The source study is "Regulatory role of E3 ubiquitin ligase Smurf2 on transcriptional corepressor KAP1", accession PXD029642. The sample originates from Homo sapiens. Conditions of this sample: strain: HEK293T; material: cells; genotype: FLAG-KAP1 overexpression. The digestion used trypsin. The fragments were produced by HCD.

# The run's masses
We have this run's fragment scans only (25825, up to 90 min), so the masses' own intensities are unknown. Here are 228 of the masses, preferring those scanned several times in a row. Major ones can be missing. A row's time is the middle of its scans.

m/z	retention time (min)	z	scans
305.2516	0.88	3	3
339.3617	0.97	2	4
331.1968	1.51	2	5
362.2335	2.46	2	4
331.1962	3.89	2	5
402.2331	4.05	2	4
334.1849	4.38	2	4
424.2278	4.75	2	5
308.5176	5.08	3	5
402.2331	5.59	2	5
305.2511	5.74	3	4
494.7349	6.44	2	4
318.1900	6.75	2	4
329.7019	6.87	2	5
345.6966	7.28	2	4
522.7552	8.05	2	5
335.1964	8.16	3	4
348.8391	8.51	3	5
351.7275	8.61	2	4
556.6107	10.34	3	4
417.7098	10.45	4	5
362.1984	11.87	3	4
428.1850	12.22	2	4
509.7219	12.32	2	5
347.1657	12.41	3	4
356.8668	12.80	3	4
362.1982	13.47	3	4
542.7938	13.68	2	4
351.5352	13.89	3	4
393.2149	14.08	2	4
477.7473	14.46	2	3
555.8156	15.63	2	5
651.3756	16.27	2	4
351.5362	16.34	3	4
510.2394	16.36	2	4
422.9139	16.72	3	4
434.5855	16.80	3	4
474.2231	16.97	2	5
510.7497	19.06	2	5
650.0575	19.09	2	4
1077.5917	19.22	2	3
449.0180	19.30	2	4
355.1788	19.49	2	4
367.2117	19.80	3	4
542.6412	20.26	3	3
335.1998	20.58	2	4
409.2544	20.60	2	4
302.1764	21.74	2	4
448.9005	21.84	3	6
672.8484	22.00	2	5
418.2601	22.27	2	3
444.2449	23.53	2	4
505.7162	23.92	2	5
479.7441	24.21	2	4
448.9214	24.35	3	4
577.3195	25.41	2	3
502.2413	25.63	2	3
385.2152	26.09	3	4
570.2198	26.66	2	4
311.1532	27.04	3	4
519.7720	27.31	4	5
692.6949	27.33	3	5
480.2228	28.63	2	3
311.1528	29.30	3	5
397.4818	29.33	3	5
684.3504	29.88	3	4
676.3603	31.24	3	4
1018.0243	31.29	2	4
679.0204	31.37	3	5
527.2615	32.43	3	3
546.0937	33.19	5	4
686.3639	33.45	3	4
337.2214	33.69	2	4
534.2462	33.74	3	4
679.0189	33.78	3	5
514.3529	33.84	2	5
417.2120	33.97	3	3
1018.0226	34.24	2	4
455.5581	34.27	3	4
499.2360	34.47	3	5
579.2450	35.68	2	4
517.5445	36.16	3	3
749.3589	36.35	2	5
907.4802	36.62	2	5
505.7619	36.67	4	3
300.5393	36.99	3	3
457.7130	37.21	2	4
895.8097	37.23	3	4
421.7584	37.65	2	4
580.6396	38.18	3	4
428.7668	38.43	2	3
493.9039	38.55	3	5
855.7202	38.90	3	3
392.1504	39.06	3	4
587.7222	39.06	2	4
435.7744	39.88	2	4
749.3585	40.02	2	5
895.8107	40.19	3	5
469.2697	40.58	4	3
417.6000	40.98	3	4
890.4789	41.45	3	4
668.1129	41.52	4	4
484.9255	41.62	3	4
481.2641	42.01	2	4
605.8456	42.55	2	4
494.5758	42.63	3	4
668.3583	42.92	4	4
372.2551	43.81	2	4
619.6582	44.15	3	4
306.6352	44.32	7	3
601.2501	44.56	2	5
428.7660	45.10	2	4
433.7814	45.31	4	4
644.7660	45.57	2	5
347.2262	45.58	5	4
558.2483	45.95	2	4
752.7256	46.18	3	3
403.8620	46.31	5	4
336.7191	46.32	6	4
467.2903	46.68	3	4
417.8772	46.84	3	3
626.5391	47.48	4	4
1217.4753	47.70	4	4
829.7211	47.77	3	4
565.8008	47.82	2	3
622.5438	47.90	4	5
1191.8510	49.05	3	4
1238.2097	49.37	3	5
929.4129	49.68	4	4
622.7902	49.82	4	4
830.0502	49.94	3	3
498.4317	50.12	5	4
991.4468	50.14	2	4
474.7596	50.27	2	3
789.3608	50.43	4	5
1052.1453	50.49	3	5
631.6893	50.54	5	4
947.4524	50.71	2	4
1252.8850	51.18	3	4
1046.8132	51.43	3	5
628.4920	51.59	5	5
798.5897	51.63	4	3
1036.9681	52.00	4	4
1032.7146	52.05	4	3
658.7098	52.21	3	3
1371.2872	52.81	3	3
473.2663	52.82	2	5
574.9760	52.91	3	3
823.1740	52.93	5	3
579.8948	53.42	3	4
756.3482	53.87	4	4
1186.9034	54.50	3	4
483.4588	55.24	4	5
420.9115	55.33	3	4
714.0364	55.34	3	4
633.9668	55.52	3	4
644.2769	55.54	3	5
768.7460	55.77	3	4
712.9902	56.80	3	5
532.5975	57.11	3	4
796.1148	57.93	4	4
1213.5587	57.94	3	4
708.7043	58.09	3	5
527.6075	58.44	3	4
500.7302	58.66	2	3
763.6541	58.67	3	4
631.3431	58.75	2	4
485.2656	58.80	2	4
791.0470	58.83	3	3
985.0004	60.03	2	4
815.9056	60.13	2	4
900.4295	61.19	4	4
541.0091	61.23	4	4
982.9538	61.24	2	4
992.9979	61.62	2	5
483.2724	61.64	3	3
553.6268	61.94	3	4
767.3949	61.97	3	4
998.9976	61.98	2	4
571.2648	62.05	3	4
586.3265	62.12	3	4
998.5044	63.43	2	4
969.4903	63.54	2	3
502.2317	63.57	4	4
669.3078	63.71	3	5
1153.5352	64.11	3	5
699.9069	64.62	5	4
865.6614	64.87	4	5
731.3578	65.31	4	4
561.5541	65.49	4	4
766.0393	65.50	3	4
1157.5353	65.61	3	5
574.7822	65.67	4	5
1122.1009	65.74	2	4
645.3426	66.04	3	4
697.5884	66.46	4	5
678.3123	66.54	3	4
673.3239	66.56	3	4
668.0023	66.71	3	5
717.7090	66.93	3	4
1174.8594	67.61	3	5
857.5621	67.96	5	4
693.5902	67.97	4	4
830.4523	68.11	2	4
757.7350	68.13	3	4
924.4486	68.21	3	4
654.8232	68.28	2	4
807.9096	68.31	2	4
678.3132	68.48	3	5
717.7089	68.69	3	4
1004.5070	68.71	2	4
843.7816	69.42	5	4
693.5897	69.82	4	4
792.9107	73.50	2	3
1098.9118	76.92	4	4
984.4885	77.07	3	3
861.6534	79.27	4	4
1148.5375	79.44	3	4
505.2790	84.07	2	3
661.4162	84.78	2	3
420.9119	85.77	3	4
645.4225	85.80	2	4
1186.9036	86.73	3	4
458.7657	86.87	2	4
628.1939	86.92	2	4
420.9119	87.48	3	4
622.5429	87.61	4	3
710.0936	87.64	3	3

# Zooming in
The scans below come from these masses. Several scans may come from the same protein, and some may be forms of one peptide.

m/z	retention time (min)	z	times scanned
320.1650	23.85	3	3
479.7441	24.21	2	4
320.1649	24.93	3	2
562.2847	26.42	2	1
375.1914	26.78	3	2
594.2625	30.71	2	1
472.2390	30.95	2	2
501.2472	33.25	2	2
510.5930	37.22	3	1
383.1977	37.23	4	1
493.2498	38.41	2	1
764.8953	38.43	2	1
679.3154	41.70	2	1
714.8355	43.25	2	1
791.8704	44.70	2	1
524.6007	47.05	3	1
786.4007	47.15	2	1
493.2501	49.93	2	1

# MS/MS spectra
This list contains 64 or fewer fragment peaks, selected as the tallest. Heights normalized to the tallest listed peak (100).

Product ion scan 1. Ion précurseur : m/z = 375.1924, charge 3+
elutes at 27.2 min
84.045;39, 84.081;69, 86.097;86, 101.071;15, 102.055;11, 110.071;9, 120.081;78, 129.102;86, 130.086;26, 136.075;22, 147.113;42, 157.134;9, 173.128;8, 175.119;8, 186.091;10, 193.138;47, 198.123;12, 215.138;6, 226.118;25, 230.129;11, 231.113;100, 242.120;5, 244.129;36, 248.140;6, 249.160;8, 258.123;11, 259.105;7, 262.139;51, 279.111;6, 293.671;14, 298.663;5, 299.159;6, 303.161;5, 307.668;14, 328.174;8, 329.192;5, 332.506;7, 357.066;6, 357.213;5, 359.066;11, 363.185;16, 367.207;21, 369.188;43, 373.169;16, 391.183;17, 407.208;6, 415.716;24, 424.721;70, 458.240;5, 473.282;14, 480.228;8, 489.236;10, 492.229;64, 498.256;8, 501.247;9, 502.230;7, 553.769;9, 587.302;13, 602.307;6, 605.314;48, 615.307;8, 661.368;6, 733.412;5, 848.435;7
Matched peaks: 147.113: y(1) +K, 262.139: y(2) +D, 391.183: y(3) +E, 492.229: y(4) +T, 605.314: y(5) +L, 303.161: y(5)^2, 733.412: y(6) +K, 367.207: y(6)^2, 848.435: y(7) +N(+0.98), 424.721: y(7)^2, 498.256: y(8)^2 +F, 332.506: y(8)^3, 489.236: b(8)^2, 129.102: y(1)-H2O, 130.086: y(1)-NH3, 244.129: y(2)-H2O, 373.169: y(3)-H2O, 587.302: y(5)-H2O, 415.716: y(7)-H2O^2, 258.123: b(2)-H2O, 259.105: b(2)-NH3, 501.247: b(4)-H2O, 502.230: b(4)-NH3, 615.307: b(5)-NH3, 307.668: b(5)-H2O^2, 480.228: b(8)-H2O^2, 101.071: a(1), 248.140: a(2), 369.188: parent-H2O^3, 215.138: internal LT, 357.213: internal N(+0.98)KL, 84.045: imm(E-H2O), 84.081: imm(K-NH3), 86.097: imm(L/I), 102.055: imm(E), 120.081: imm(F)
Candidate peptides:
- QFN(+0.98)KLTEDK: 0.99
Protein: Transcription intermediary factor 1-beta (TRIM28, Q13263)

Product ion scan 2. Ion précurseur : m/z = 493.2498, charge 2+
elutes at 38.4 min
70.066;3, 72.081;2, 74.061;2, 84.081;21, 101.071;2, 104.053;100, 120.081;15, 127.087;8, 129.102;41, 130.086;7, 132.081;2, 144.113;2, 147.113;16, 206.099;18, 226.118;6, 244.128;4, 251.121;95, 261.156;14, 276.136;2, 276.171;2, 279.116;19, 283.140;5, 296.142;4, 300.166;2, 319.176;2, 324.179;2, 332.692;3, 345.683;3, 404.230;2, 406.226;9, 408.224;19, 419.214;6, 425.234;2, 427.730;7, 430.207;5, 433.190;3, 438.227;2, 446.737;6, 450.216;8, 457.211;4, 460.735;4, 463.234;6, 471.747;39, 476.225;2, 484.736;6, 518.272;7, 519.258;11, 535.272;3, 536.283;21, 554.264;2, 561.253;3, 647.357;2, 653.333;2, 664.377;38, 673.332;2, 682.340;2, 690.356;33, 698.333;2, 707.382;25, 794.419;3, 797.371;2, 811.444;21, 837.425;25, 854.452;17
Matched peaks: 147.113: y(1) +K, 261.156: y(2) +N, 408.224: y(3) +F, 536.283: y(4) +Q, 707.382: y(5) +K(+43.01), 854.452: y(6) +F, 427.730: y(6)^2, 279.116: b(2) +MF, 450.216: b(3) +K(+43.01), 129.102: y(1)-H2O, 130.086: y(1)-NH3, 244.128: y(2)-NH3, 518.272: y(4)-H2O, 519.258: y(4)-NH3, 690.356: y(5)-NH3, 345.683: y(5)-NH3^2, 837.425: y(6)-NH3, 419.214: y(6)-NH3^2, 433.190: b(3)-NH3, 561.253: b(4)-NH3, 251.121: a(2), 484.736: parent-NH3^2, 276.136: internal QF, 300.166: internal K(+43.01)Q, 319.176: internal FK(+43.01), 84.081: imm(K-NH3), 101.071: imm(Q), 104.053: imm(M), 120.081: imm(F)
Candidate peptides:
- MFK(+43.01)QFNK: 0.80
- (+43.01)-MFKQFNK: 0.05
Protein: Transcription intermediary factor 1-beta (TRIM28, Q13263)

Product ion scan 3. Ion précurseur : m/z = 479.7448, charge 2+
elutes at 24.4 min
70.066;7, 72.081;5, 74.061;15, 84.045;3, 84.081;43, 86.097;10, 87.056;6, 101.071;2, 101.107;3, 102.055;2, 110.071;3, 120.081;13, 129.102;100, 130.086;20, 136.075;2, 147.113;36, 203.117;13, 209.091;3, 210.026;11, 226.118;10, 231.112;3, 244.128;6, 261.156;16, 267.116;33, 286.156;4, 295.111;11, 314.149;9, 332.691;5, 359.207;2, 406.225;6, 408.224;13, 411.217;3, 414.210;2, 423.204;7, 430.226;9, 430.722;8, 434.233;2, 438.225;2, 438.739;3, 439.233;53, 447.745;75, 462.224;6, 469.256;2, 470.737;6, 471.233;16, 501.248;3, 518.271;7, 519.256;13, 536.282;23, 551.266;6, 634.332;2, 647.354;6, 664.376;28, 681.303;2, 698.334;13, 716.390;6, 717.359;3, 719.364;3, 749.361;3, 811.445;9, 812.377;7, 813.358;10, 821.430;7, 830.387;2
Matched peaks: 147.113: y(1) +K, 261.156: y(2) +N, 408.224: y(3) +F, 536.282: y(4) +Q, 664.376: y(5) +K, 332.691: y(5)^2, 811.445: y(6) +F, 406.225: y(6)^2, 295.111: b(2) +M(+15.99)F, 423.204: b(3) +K, 551.266: b(4) +Q, 698.334: b(5) +F, 812.377: b(6) +N, 129.102: y(1)-H2O, 130.086: y(1)-NH3, 244.128: y(2)-NH3, 518.271: y(4)-H2O, 519.256: y(4)-NH3, 647.354: y(5)-NH3, 231.112: b(2)-CH4SO, 359.207: b(3)-CH4SO, 634.332: b(5)-CH4SO, 681.303: b(5)-NH3, 267.116: a(2), 447.745: parent-CH4SO^2, 470.737: parent-H2O^2, 471.233: parent-NH3^2, 84.045: imm(Q-NH3), 84.081: imm(K-NH3), 87.056: imm(N), 101.071: imm(Q), 101.107: imm(K), 120.081: imm(F)
Candidate peptides:
- M(+15.99)FKQFNK: 0.99
Protein: Transcription intermediary factor 1-beta (TRIM28, Q13263)

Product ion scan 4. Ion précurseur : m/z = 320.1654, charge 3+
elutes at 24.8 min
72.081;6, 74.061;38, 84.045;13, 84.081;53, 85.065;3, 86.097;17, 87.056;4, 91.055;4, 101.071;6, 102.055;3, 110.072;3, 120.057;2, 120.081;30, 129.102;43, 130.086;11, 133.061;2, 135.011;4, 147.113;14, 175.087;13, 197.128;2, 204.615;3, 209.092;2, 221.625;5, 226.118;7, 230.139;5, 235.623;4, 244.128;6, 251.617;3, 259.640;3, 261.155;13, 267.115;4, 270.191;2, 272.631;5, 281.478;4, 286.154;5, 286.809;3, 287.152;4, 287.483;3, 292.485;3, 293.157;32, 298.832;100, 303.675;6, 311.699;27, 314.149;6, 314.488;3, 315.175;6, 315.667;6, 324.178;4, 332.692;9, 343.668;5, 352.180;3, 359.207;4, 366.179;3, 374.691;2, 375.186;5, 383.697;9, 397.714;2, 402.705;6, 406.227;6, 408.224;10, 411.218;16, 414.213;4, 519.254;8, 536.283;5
The same neutral mass as scan 3, in a different charge state and at about the same time. Shared peaks include scan 3's y(1), y(2), y(3), y(4), y(5)^2 and y(6)^2.
Matched peaks: 147.113: y(1) +K, 74.061: y(1)^2, 261.155: y(2) +N, 408.224: y(3) +F, 204.615: y(3)^2, 536.283: y(4) +Q, 332.692: y(5)^2 +K, 406.227: y(6)^2 +F, 129.102: y(1)-H2O, 130.086: y(1)-NH3, 244.128: y(2)-NH3, 519.254: y(4)-NH3, 324.178: y(5)-NH3^2, 397.714: y(6)-NH3^2, 359.207: b(3)-CH4SO, 267.115: a(2), 298.832: parent-CH4SO^3, 314.488: parent-NH3^3, 84.045: imm(Q-NH3), 84.081: imm(K-NH3), 87.056: imm(N), 101.071: imm(Q), 120.081: imm(F)
Candidate peptides:
- M(+15.99)FKQFNK: 0.99
Protein: Transcription intermediary factor 1-beta (TRIM28, Q13263)

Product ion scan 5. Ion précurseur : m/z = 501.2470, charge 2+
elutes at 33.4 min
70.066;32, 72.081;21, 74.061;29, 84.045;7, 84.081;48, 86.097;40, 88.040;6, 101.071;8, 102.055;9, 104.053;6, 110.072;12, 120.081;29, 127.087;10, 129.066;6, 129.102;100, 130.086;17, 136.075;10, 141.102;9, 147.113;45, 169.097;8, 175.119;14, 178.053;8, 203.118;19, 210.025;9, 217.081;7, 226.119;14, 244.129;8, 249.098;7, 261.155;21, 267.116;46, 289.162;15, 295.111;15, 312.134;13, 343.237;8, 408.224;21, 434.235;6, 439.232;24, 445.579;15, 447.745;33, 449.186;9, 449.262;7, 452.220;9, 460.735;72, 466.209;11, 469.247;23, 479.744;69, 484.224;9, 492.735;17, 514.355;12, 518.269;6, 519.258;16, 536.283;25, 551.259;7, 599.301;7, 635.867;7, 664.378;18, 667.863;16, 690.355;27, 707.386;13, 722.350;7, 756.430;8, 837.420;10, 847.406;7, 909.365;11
Against scan 3, the neutral mass is about 43.00 Da heavier. Shared peaks include that scan's b(2), y(1), y(2), y(3) and y(4). Shifted by that mass: scan 3's b(3) to 466.209, y(5) to 707.386.
Matched peaks: 147.113: y(1) +K, 261.155: y(2) +N, 408.224: y(3) +F, 536.283: y(4) +Q, 707.386: y(5) +K(+43.01), 295.111: b(2) +M(+15.99)F, 466.209: b(3) +K(+43.01), 129.102: y(1)-H2O, 130.086: y(1)-NH3, 244.129: y(2)-NH3, 518.269: y(4)-H2O, 519.258: y(4)-NH3, 690.355: y(5)-NH3, 837.420: y(6)-NH3, 449.186: b(3)-NH3, 267.116: a(2), 469.247: parent-CH4SO^2, 492.735: parent-NH3^2, 84.045: imm(Q-NH3), 84.081: imm(K-NH3), 101.071: imm(Q), 104.053: imm(M), 120.081: imm(F)
Candidate peptides:
- M(+15.99)FK(+43.01)QFNK: 0.90
Protein: Transcription intermediary factor 1-beta (TRIM28, Q13263)

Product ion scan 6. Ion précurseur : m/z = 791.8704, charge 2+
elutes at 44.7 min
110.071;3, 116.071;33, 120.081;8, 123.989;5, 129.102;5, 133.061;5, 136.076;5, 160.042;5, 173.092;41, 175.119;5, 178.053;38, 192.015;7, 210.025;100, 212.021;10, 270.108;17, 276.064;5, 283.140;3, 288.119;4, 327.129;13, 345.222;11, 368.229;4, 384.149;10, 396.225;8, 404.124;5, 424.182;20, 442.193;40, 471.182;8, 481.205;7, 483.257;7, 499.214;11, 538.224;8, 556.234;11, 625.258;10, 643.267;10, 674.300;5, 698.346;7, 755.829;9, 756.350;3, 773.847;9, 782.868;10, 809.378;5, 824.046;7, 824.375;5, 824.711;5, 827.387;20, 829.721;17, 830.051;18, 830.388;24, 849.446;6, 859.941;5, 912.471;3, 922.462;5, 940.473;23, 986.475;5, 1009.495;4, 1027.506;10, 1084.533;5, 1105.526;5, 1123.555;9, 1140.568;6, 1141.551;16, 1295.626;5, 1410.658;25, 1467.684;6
Matched peaks: 116.071: y(1) +P, 173.092: y(2) +G, 288.119: y(3) +D, 442.193: y(5) +PG, 499.214: y(6) +G, 556.234: y(7) +G, 643.267: y(8) +S, 756.350: y(9) +L, 283.140: b(4), 396.225: b(5) +L, 483.257: b(6) +S, 698.346: b(8) +SQ, 827.387: b(9) +E, 940.473: b(10) +L, 1027.506: b(11) +S, 1084.533: b(12) +G, 1141.551: b(13) +G, 1295.626: b(15) +PG, 1410.658: b(16) +D, 1467.684: b(17) +G, 270.108: y(3)-H2O, 327.129: y(4)-H2O, 424.182: y(5)-H2O, 481.205: y(6)-H2O, 538.224: y(7)-H2O, 625.258: y(8)-H2O, 809.378: b(9)-H2O, 922.462: b(10)-H2O, 1009.495: b(11)-H2O, 368.229: a(5), 782.868: parent-H2O^2
Candidate peptides:
- PGAGLSSQELSGGPGDGP: 0.99
Protein: Transcription intermediary factor 1-beta (TRIM28, Q13263)

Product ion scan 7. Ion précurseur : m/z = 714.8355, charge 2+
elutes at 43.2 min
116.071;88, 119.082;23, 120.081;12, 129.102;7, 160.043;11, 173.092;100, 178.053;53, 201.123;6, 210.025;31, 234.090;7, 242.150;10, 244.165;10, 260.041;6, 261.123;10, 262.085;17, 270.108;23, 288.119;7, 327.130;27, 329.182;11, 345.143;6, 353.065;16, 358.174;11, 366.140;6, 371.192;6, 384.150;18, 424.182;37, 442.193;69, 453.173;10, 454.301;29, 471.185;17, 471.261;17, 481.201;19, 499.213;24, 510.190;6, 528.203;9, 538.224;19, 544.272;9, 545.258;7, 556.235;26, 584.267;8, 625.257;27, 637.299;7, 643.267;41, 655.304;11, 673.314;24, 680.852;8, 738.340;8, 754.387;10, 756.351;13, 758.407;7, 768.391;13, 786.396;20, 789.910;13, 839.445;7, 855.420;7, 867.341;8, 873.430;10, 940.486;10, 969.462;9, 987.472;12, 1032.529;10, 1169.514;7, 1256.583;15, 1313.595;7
Compared with scan 6, the neutral mass is about 154.07 Da lighter. The peaks in common include that scan's y(1), y(2), y(3), y(5), y(6), y(7), y(8) and y(9). Moved by the same mass: scan 6's b(5) to 242.150 (b(3) here), b(6) to 329.182 (b(4) here), b(8) to 544.272 (b(6) here), b(9) to 673.314 (b(7) here), b(10) to 786.396 (b(8) here).
Matched peaks: 116.071: y(1) +P, 173.092: y(2) +G, 288.119: y(3) +D, 345.143: y(4) +G, 442.193: y(5) +P, 499.213: y(6) +G, 556.235: y(7) +G, 643.267: y(8) +S, 756.351: y(9) +L, 242.150: b(3) +AGL, 329.182: b(4) +S, 544.272: b(6) +SQ, 673.314: b(7) +E, 786.396: b(8) +L, 873.430: b(9) +S, 987.472: b(11) +GG, 1256.583: b(14) +PGD, 1313.595: b(15) +G, 270.108: y(3)-H2O, 327.130: y(4)-H2O, 424.182: y(5)-H2O, 481.201: y(6)-H2O, 538.224: y(7)-H2O, 625.257: y(8)-H2O, 738.340: y(9)-H2O, 1169.514: y(13)-H2O, 655.304: b(7)-H2O, 768.391: b(8)-H2O, 855.420: b(9)-H2O, 969.462: b(11)-H2O, 758.407: a(8), 201.123: internal LS, 371.192: internal QEL
Candidate peptides:
- AGLSSQELSGGPGDGP: 0.99
Protein: Transcription intermediary factor 1-beta (TRIM28, Q13263)

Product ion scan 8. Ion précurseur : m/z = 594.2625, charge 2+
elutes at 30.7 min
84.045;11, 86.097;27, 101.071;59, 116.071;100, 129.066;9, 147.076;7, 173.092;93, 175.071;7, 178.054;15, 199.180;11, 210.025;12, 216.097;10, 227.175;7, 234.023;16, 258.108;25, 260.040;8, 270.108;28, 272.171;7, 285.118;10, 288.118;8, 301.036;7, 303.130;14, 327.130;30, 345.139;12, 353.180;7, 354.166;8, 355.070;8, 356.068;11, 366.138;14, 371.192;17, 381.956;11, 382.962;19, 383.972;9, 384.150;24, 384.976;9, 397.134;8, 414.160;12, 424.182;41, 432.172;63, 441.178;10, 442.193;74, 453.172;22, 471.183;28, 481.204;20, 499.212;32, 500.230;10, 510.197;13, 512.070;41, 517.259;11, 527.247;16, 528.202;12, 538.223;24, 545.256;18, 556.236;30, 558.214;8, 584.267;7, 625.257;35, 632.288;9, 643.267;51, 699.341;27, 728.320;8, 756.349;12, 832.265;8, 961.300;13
Against scan 7, the neutral mass is about 241.15 Da lighter. Shared peaks include scan 7's y(2), y(3), y(4), y(5), y(6), y(7), y(8) and y(9). Moved by the same mass: scan 7's b(6) to 303.130 (b(3) here), b(7) to 432.172 (b(4) here), b(8) to 545.256 (b(5) here), b(9) to 632.288 (b(6) here).
Matched peaks: 116.071: y(1) +P, 173.092: y(2) +G, 288.118: y(3) +D, 345.139: y(4) +G, 442.193: y(5) +P, 499.212: y(6) +G, 556.236: y(7) +G, 643.267: y(8) +S, 756.349: y(9) +L, 175.071: b(2) +SS, 303.130: b(3) +Q, 432.172: b(4) +E, 545.256: b(5) +L, 632.288: b(6) +S, 270.108: y(3)-H2O, 327.130: y(4)-H2O, 424.182: y(5)-H2O, 481.204: y(6)-H2O, 538.223: y(7)-H2O, 625.257: y(8)-H2O, 285.118: b(3)-H2O, 414.160: b(4)-H2O, 527.247: b(5)-H2O, 728.320: b(8)-H2O, 147.076: a(2), 517.259: a(5), 216.097: internal SQ, 258.108: internal QE, 353.180: internal QEL-H2O, 371.192: internal QEL, 84.045: imm(E-H2O), 86.097: imm(L/I), 101.071: imm(Q)
Candidate peptides:
- SSQELSGGPGDGP: 0.99
Protein: Transcription intermediary factor 1-beta (TRIM28, Q13263)

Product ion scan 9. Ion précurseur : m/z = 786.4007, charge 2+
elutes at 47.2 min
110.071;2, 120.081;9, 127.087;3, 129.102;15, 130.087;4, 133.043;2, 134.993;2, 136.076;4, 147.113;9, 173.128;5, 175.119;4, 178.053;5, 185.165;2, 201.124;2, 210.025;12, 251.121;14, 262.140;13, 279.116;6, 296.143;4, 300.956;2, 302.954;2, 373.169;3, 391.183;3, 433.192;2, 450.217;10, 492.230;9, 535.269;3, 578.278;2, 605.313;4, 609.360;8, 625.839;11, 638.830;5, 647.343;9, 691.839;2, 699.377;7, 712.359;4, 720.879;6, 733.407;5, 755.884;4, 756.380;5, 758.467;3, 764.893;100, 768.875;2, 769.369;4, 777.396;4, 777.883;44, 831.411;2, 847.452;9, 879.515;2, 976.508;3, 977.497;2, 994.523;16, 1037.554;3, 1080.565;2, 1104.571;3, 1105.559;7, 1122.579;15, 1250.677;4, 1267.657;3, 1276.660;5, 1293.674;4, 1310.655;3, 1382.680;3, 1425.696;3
Compared with scan 1, this peptide measures about 448.23 Da heavier. The peaks in common include that scan's y(1), y(2), y(3), y(4), y(5) and y(6).
Matched peaks: 147.113: y(1) +K, 262.140: y(2) +D, 391.183: y(3) +E, 492.230: y(4) +T, 605.313: y(5) +L, 733.407: y(6) +K, 847.452: y(7) +N, 994.523: y(8) +F, 1122.579: y(9) +Q, 1293.674: y(10) +K(+43.01), 647.343: y(10)^2, 720.879: y(11)^2 +F, 279.116: b(2) +MF, 450.217: b(3) +K(+43.01), 578.278: b(4) +Q, 1080.565: b(8), 1310.655: b(10) +TE, 129.102: y(1)-H2O, 130.087: y(1)-NH3, 373.169: y(3)-H2O, 976.508: y(8)-H2O, 977.497: y(8)-NH3, 1104.571: y(9)-H2O, 1105.559: y(9)-NH3, 1276.660: y(10)-NH3, 638.830: y(10)-NH3^2, 712.359: y(11)-NH3^2, 433.192: b(3)-NH3, 251.121: a(2), 777.396: parent-H2O^2, 777.883: parent-NH3^2, 120.081: imm(F)
Candidate peptides:
- MFK(+43.01)QFNKLTEDK: 0.90
Protein: Transcription intermediary factor 1-beta (TRIM28, Q13263)

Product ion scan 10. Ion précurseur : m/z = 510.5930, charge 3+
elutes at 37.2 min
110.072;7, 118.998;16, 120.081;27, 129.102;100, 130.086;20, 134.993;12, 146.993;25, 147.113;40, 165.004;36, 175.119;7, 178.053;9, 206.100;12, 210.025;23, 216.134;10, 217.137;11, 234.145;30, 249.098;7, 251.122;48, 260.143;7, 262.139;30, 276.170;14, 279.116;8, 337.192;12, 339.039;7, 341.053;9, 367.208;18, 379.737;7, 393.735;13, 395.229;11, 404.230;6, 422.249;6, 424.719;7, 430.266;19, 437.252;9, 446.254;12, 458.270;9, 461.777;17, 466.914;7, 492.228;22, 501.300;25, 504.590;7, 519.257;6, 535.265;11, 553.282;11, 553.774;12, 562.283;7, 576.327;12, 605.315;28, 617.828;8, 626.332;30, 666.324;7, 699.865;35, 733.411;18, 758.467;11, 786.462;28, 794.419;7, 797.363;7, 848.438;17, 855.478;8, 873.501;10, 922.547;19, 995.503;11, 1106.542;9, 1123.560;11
Relative to scan 1, the neutral mass is about 406.20 Da heavier. Recurring here: scan 1's y(1), y(2), y(4), y(5), y(6), y(6)^2, y(7) and y(7)^2.
Matched peaks: 147.113: y(1) +K, 262.139: y(2) +D, 492.228: y(4) +TE, 605.315: y(5) +L, 733.411: y(6) +K, 367.208: y(6)^2, 848.438: y(7) +N(+0.98), 424.719: y(7)^2, 995.503: y(8) +F, 1123.560: y(9) +Q, 562.283: y(9)^2, 626.332: y(10)^2 +K, 699.865: y(11)^2 +F, 466.914: y(11)^3, 279.116: b(2) +MF, 535.265: b(4) +KQ, 797.363: b(6) +FN(+0.98), 129.102: y(1)-H2O, 130.086: y(1)-NH3, 1106.542: y(9)-NH3, 553.282: y(9)-H2O^2, 553.774: y(9)-NH3^2, 251.122: a(2), 504.590: parent-H2O^3, 276.170: internal FK, 404.230: internal FKQ, 519.257: internal KQFN(+0.98), 120.081: imm(F)
Candidate peptides:
- MFKQFN(+0.98)KLTEDK: 0.99
Protein: Transcription intermediary factor 1-beta (TRIM28, Q13263)

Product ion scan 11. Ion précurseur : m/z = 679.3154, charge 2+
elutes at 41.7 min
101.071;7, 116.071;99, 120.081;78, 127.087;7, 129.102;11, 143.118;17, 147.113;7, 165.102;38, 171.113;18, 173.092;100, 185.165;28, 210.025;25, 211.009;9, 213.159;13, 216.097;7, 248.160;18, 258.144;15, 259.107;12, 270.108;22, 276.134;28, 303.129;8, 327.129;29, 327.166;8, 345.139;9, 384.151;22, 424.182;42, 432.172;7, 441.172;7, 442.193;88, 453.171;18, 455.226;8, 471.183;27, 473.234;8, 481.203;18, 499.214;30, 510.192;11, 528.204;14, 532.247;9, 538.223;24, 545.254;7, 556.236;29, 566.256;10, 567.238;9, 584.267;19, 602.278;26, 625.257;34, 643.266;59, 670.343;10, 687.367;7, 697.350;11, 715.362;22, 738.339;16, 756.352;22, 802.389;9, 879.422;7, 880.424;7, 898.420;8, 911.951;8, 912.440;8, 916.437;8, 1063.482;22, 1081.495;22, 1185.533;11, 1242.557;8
Relative to scan 7, the neutral mass is about 71.04 Da lighter. Shared peaks include scan 7's y(1), y(2), y(4), y(5), y(6), y(7), y(8) and y(9). Moved by the same mass: scan 7's b(3) to 171.113 (b(2) here), b(4) to 258.144 (b(3) here), b(6) to 473.234 (b(5) here), b(7) to 602.278 (b(6) here), b(8) to 715.362 (b(7) here).
Matched peaks: 116.071: y(1) +P, 173.092: y(2) +G, 345.139: y(4) +GD, 442.193: y(5) +P, 499.214: y(6) +G, 556.236: y(7) +G, 643.266: y(8) +S, 756.352: y(9) +L, 171.113: b(2) +GL, 258.144: b(3) +S, 473.234: b(5) +SQ, 602.278: b(6) +E, 715.362: b(7) +L, 802.389: b(8) +S, 916.437: b(10) +GG, 1185.533: b(13) +PGD, 1242.557: b(14) +G, 270.108: y(3)-H2O, 327.129: y(4)-H2O, 424.182: y(5)-H2O, 481.203: y(6)-H2O, 538.223: y(7)-H2O, 625.257: y(8)-H2O, 738.339: y(9)-H2O, 327.166: b(4)-H2O, 455.226: b(5)-H2O, 584.267: b(6)-H2O, 697.350: b(7)-H2O, 898.420: b(10)-H2O, 143.118: a(2), 687.367: a(7), 216.097: internal SQ, 303.129: internal SSQ, 432.172: internal SSQE, 101.071: imm(Q)
Candidate peptides:
- GLSSQELSGGPGDGP: 0.99
Protein: Transcription intermediary factor 1-beta (TRIM28, Q13263)

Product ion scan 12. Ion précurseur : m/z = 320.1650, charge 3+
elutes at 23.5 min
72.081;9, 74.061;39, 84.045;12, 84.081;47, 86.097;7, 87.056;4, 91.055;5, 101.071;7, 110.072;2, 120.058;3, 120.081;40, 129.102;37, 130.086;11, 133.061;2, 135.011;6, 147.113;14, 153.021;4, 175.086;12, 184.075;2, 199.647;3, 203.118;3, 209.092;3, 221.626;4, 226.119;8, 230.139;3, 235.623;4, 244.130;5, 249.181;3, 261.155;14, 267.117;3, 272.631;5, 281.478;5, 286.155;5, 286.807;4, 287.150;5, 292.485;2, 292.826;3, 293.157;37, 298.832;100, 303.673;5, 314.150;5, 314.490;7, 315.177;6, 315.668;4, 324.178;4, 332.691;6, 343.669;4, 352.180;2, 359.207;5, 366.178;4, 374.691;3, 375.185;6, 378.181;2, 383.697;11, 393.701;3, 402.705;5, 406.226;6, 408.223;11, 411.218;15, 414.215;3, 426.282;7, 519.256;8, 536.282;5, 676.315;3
Same precursor as scan 4. Recurring here: scan 4's y(1), y(1)^2, y(2), y(3), y(4), y(5)^2 and y(6)^2.
Matched peaks: 147.113: y(1) +K, 74.061: y(1)^2, 261.155: y(2) +N, 408.223: y(3) +F, 536.282: y(4) +Q, 332.691: y(5)^2 +K, 406.226: y(6)^2 +F, 129.102: y(1)-H2O, 130.086: y(1)-NH3, 244.130: y(2)-NH3, 519.256: y(4)-NH3, 324.178: y(5)-NH3^2, 359.207: b(3)-CH4SO, 267.117: a(2), 298.832: parent-CH4SO^3, 314.490: parent-NH3^3, 84.045: imm(Q-NH3), 84.081: imm(K-NH3), 87.056: imm(N), 101.071: imm(Q), 120.081: imm(F)
Candidate peptides:
- M(+15.99)FKQFNK: 0.99
Protein: Transcription intermediary factor 1-beta (TRIM28, Q13263)

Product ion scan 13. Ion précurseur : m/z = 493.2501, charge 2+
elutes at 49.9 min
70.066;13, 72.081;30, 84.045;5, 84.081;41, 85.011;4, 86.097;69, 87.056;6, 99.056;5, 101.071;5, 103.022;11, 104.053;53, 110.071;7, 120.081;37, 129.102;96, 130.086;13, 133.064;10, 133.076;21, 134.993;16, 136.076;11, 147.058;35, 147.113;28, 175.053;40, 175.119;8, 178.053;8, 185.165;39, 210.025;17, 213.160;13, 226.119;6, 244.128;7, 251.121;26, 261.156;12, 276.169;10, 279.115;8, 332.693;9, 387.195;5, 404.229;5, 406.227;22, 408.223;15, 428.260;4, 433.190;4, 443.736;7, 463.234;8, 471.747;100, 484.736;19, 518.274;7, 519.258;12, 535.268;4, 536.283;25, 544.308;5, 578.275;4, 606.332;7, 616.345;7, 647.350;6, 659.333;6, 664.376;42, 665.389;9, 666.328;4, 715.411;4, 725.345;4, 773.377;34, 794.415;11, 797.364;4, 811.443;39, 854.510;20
Against scan 5, the neutral mass is about 15.99 Da lighter. Recurring here: scan 5's y(1), y(2), y(3) and y(4).
Matched peaks: 147.113: y(1) +K, 261.156: y(2) +N, 408.223: y(3) +F, 536.283: y(4) +Q, 664.376: y(5) +K, 332.693: y(5)^2, 811.443: y(6) +F, 406.227: y(6)^2, 175.053: b(1) +(+43.01)-M, 578.275: b(4) +FKQ, 725.345: b(5) +F, 129.102: y(1)-H2O, 130.086: y(1)-NH3, 244.128: y(2)-NH3, 518.274: y(4)-H2O, 519.258: y(4)-NH3, 647.350: y(5)-NH3, 794.415: y(6)-NH3, 433.190: b(3)-NH3, 147.058: a(1), 484.736: parent-NH3^2, 404.229: internal FKQ, 84.045: imm(Q-NH3), 84.081: imm(K-NH3), 87.056: imm(N), 101.071: imm(Q), 104.053: imm(M), 120.081: imm(F)
Candidate peptides:
- (+43.01)-MFKQFNK: 0.90
Protein: Transcription intermediary factor 1-beta (TRIM28, Q13263)

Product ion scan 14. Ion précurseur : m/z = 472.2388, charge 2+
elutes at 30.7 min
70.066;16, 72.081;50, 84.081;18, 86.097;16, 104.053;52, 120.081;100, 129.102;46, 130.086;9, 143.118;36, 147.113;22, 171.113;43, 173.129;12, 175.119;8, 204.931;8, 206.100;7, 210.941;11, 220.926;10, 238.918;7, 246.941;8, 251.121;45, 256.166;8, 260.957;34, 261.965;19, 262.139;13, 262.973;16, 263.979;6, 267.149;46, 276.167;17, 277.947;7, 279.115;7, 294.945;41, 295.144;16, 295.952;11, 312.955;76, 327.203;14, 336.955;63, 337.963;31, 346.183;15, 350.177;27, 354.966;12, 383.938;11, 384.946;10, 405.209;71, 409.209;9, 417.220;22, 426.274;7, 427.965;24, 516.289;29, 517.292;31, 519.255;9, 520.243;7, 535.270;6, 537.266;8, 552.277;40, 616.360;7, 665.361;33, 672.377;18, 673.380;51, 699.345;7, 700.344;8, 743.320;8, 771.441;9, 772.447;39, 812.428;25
Compared with scan 10, the neutral mass is about 586.29 Da lighter. Shared peaks include scan 10's b(2), b(4) and y(1). Shifted by that mass: that scan's y(7) to 262.139 (y(2) here), y(8) to 409.209 (y(3) here), y(9) to 537.266 (y(4) here).
Matched peaks: 147.113: y(1) +K, 262.139: y(2) +N(+0.98), 409.209: y(3) +F, 537.266: y(4) +Q, 665.361: y(5) +K, 812.428: y(6) +F, 279.115: b(2) +MF, 535.270: b(4) +KQ, 129.102: y(1)-H2O, 130.086: y(1)-NH3, 519.255: y(4)-H2O, 520.243: y(4)-NH3, 251.121: a(2), 84.081: imm(K-NH3), 104.053: imm(M), 120.081: imm(F)
Candidate peptides:
- MFKQFN(+0.98)K: 0.95
Protein: Transcription intermediary factor 1-beta (TRIM28, Q13263)

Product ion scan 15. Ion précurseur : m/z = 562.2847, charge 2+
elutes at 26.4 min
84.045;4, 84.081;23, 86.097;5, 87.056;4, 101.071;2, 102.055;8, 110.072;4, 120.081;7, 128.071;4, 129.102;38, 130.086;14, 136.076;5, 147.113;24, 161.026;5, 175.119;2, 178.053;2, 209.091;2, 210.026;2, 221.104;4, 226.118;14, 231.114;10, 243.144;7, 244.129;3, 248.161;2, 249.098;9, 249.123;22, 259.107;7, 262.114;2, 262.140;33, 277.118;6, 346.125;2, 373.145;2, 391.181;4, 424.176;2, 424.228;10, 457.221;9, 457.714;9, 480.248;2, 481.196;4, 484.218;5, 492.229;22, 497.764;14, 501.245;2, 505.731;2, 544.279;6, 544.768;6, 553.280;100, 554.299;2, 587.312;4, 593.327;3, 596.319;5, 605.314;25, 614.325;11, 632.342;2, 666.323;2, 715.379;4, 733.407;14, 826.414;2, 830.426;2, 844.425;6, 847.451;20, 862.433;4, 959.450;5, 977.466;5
The same neutral mass as scan 1, at another charge. A modification may sit on another residue here, which would move the fragments between the two sites. The peaks in common include scan 1's y(1), y(2), y(3), y(4), y(5) and y(6).
Matched peaks: 147.113: y(1) +K, 262.140: y(2) +D, 391.181: y(3) +E, 492.229: y(4) +T, 605.314: y(5) +L, 733.407: y(6) +K, 847.451: y(7) +N, 424.228: y(7)^2, 497.764: y(8)^2 +F, 277.118: b(2) +Q(+0.98)F, 632.342: b(5) +NKL, 862.433: b(7) +TE, 129.102: y(1)-H2O, 130.086: y(1)-NH3, 244.129: y(2)-H2O, 830.426: y(7)-NH3, 259.107: b(2)-H2O, 501.245: b(4)-H2O, 614.325: b(5)-H2O, 715.379: b(6)-H2O, 844.425: b(7)-H2O, 959.450: b(8)-H2O, 102.055: a(1), 249.123: a(2), 553.280: parent-H2O^2, 243.144: internal NK, 346.125: internal TED, 84.045: imm(E-H2O), 84.081: imm(K-NH3), 86.097: imm(L/I), 87.056: imm(N), 120.081: imm(F)
Candidate peptides:
- Q(+0.98)FNKLTEDK: 0.99
Protein: Transcription intermediary factor 1-beta (TRIM28, Q13263)

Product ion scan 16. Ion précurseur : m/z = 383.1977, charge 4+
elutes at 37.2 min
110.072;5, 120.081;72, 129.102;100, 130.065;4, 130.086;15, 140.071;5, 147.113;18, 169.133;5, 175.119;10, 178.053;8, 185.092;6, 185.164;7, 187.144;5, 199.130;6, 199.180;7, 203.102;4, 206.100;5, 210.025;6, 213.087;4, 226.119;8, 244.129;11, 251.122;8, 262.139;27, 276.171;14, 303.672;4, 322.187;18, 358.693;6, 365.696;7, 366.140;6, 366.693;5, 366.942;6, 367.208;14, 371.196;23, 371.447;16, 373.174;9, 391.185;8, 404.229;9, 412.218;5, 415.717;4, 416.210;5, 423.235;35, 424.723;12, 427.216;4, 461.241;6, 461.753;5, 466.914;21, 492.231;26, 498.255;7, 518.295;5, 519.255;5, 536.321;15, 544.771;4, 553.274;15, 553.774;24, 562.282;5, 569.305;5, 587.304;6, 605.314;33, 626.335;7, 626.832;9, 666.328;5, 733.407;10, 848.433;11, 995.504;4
The same neutral mass as scan 10, in a different charge state and at about the same time. Shared peaks include scan 10's y(6), y(6)^2, y(7), y(7)^2, y(8), y(9)^2, y(10)^2 and y(11)^3.
Matched peaks: 147.113: y(1) +K, 262.139: y(2) +D, 391.185: y(3) +E, 492.231: y(4) +T, 605.314: y(5) +L, 733.407: y(6) +K, 367.208: y(6)^2, 848.433: y(7) +N(+0.98), 424.723: y(7)^2, 995.504: y(8) +F, 498.255: y(8)^2, 562.282: y(9)^2 +Q, 626.335: y(10)^2 +K, 466.914: y(11)^3 +F, 129.102: y(1)-H2O, 130.086: y(1)-NH3, 244.129: y(2)-H2O, 373.174: y(3)-H2O, 587.304: y(5)-H2O, 358.693: y(6)-NH3^2, 415.717: y(7)-H2O^2, 416.210: y(7)-NH3^2, 553.274: y(9)-H2O^2, 553.774: y(9)-NH3^2, 251.122: a(2), 276.171: internal FK, 404.229: internal FKQ, 519.255: internal KQFN(+0.98), 120.081: imm(F), 626.832: y(10)^2 isotope
Candidate peptides:
- MFKQFN(+0.98)KLTEDK: 0.99
Protein: Transcription intermediary factor 1-beta (TRIM28, Q13263)

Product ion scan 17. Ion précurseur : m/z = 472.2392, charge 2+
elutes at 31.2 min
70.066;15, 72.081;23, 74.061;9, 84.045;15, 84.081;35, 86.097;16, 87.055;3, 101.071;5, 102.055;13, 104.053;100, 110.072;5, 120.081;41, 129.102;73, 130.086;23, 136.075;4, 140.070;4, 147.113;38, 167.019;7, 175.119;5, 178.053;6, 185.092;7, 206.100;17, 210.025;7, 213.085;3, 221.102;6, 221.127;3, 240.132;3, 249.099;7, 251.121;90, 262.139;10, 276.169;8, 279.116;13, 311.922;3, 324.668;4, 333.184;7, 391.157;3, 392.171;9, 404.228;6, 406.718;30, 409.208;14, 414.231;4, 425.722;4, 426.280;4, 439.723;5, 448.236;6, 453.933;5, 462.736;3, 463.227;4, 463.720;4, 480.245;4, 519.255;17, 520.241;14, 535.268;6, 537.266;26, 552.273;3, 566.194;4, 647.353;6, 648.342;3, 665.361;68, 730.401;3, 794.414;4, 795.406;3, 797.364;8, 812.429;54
The same precursor as scan 14. Recurring here: scan 14's b(2), b(4), y(1), y(2), y(3), y(4), y(5) and y(6).
Matched peaks: 147.113: y(1) +K, 262.139: y(2) +N(+0.98), 409.208: y(3) +F, 537.266: y(4) +Q, 665.361: y(5) +K, 333.184: y(5)^2, 812.429: y(6) +F, 406.718: y(6)^2, 279.116: b(2) +MF, 535.268: b(4) +KQ, 797.364: b(6) +FN(+0.98), 129.102: y(1)-H2O, 130.086: y(1)-NH3, 519.255: y(4)-H2O, 520.241: y(4)-NH3, 324.668: y(5)-NH3^2, 795.406: y(6)-NH3, 251.121: a(2), 463.720: parent-NH3^2, 276.169: internal FK, 391.157: internal QFN(+0.98), 404.228: internal FKQ, 84.045: imm(Q-NH3), 84.081: imm(K-NH3), 101.071: imm(Q), 104.053: imm(M), 120.081: imm(F)
Candidate peptides:
- MFKQFN(+0.98)K: 0.99
Protein: Transcription intermediary factor 1-beta (TRIM28, Q13263)

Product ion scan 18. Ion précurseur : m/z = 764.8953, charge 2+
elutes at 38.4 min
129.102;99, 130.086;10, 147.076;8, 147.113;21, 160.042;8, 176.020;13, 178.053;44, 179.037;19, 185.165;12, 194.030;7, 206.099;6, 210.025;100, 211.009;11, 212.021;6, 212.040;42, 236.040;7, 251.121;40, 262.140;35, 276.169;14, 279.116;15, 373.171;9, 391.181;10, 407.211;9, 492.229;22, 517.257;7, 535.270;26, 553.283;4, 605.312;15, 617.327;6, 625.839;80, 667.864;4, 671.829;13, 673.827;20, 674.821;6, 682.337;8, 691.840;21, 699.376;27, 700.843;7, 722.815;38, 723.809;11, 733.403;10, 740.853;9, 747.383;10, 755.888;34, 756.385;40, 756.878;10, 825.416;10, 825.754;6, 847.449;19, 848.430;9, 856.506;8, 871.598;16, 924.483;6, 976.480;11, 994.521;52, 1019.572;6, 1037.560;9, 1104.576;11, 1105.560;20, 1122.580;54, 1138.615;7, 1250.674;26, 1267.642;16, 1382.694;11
Compared with scan 10, this peptide measures about 0.98 Da lighter. Shared peaks include scan 10's b(2), b(4), y(1), y(2), y(4), y(5) and y(6). Moved by the same mass, divided by the ion's charge: scan 10's y(7) to 847.449, y(8) to 994.521, y(9) to 1122.580, y(10)^2 to 625.839, y(11)^2 to 699.376.
Matched peaks: 147.113: y(1) +K, 262.140: y(2) +D, 391.181: y(3) +E, 492.229: y(4) +T, 605.312: y(5) +L, 733.403: y(6) +K, 847.449: y(7) +N, 994.521: y(8) +F, 1122.580: y(9) +Q, 1250.674: y(10) +K, 625.839: y(10)^2, 699.376: y(11)^2 +F, 279.116: b(2) +MF, 407.211: b(3) +K, 535.270: b(4) +Q, 682.337: b(5) +F, 924.483: b(7) +NK, 1037.560: b(8) +L, 1138.615: b(9) +T, 1267.642: b(10) +E, 691.840: b(11)^2 +D, 129.102: y(1)-H2O, 130.086: y(1)-NH3, 373.171: y(3)-H2O, 1104.576: y(9)-H2O, 1105.560: y(9)-NH3, 553.283: y(9)-NH3^2, 617.327: y(10)-NH3^2, 517.257: b(4)-H2O, 251.121: a(2), 755.888: parent-H2O^2, 756.385: parent-NH3^2, 276.169: internal FK
Candidate peptides:
- MFKQFNKLTEDK: 0.99
Protein: Transcription intermediary factor 1-beta (TRIM28, Q13263)

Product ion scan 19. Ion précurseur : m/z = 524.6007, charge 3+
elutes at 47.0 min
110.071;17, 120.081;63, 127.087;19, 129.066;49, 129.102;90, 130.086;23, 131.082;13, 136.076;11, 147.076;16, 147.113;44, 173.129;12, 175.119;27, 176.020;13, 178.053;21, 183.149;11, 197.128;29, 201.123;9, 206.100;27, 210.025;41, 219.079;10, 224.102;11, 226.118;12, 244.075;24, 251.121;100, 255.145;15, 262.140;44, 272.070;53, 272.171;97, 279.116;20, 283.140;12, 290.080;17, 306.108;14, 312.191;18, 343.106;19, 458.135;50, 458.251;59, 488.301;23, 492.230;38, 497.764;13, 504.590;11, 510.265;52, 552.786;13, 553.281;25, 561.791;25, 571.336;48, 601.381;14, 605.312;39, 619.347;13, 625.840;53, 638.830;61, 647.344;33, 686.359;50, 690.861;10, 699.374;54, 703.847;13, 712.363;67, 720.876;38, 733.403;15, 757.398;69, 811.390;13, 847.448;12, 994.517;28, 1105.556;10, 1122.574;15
Same neutral mass as scan 9, at another charge and at about the same time. Shared peaks include that scan's y(4), y(5), y(6), y(7), y(8), y(9), y(10)^2 and y(11)^2.
Matched peaks: 147.113: y(1) +K, 262.140: y(2) +D, 492.230: y(4) +TE, 605.312: y(5) +L, 733.403: y(6) +K, 847.448: y(7) +N, 994.517: y(8) +F, 497.764: y(8)^2, 1122.574: y(9) +Q, 561.791: y(9)^2, 647.344: y(10)^2 +K(+43.01), 720.876: y(11)^2 +F, 279.116: b(2) +MF, 129.102: y(1)-H2O, 130.086: y(1)-NH3, 1105.556: y(9)-NH3, 552.786: y(9)-H2O^2, 553.281: y(9)-NH3^2, 638.830: y(10)-NH3^2, 712.363: y(11)-NH3^2, 251.121: a(2), 120.081: imm(F)
Candidate peptides:
- MFK(+43.01)QFNKLTEDK: 0.85
Protein: Transcription intermediary factor 1-beta (TRIM28, Q13263)

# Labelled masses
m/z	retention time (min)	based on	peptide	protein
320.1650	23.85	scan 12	M(+15.99)FKQFNK	TRIM28
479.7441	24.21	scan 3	M(+15.99)FKQFNK	TRIM28
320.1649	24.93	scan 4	M(+15.99)FKQFNK	TRIM28
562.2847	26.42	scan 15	Q(+0.98)FNKLTEDK	TRIM28
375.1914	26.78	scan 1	QFN(+0.98)KLTEDK	TRIM28
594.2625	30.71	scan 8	SSQELSGGPGDGP	TRIM28
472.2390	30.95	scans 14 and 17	MFKQFN(+0.98)K	TRIM28
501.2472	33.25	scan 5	M(+15.99)FK(+43.01)QFNK	TRIM28
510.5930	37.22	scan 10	MFKQFN(+0.98)KLTEDK	TRIM28
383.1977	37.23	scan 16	MFKQFN(+0.98)KLTEDK	TRIM28
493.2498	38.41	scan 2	MFK(+43.01)QFNK (site uncertain)	TRIM28
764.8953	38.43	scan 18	MFKQFNKLTEDK	TRIM28
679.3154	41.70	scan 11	GLSSQELSGGPGDGP	TRIM28
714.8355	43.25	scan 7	AGLSSQELSGGPGDGP	TRIM28
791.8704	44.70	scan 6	PGAGLSSQELSGGPGDGP	TRIM28
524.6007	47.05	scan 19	MFK(+43.01)QFNKLTEDK	TRIM28
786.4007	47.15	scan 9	MFK(+43.01)QFNKLTEDK	TRIM28
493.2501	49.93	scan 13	(+43.01)-MFKQFNK	TRIM28

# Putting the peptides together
- Scans 1, 2, 3, 4, 5, 6, 7, 8, 9, 10, 11, 12, 13, 14, 15, 16, 17, 18 and 19: 7 peptides of Transcription intermediary factor 1-beta (TRIM28, Q13263). These scans cover residues 768-779 and 818-835 of its 835 residues.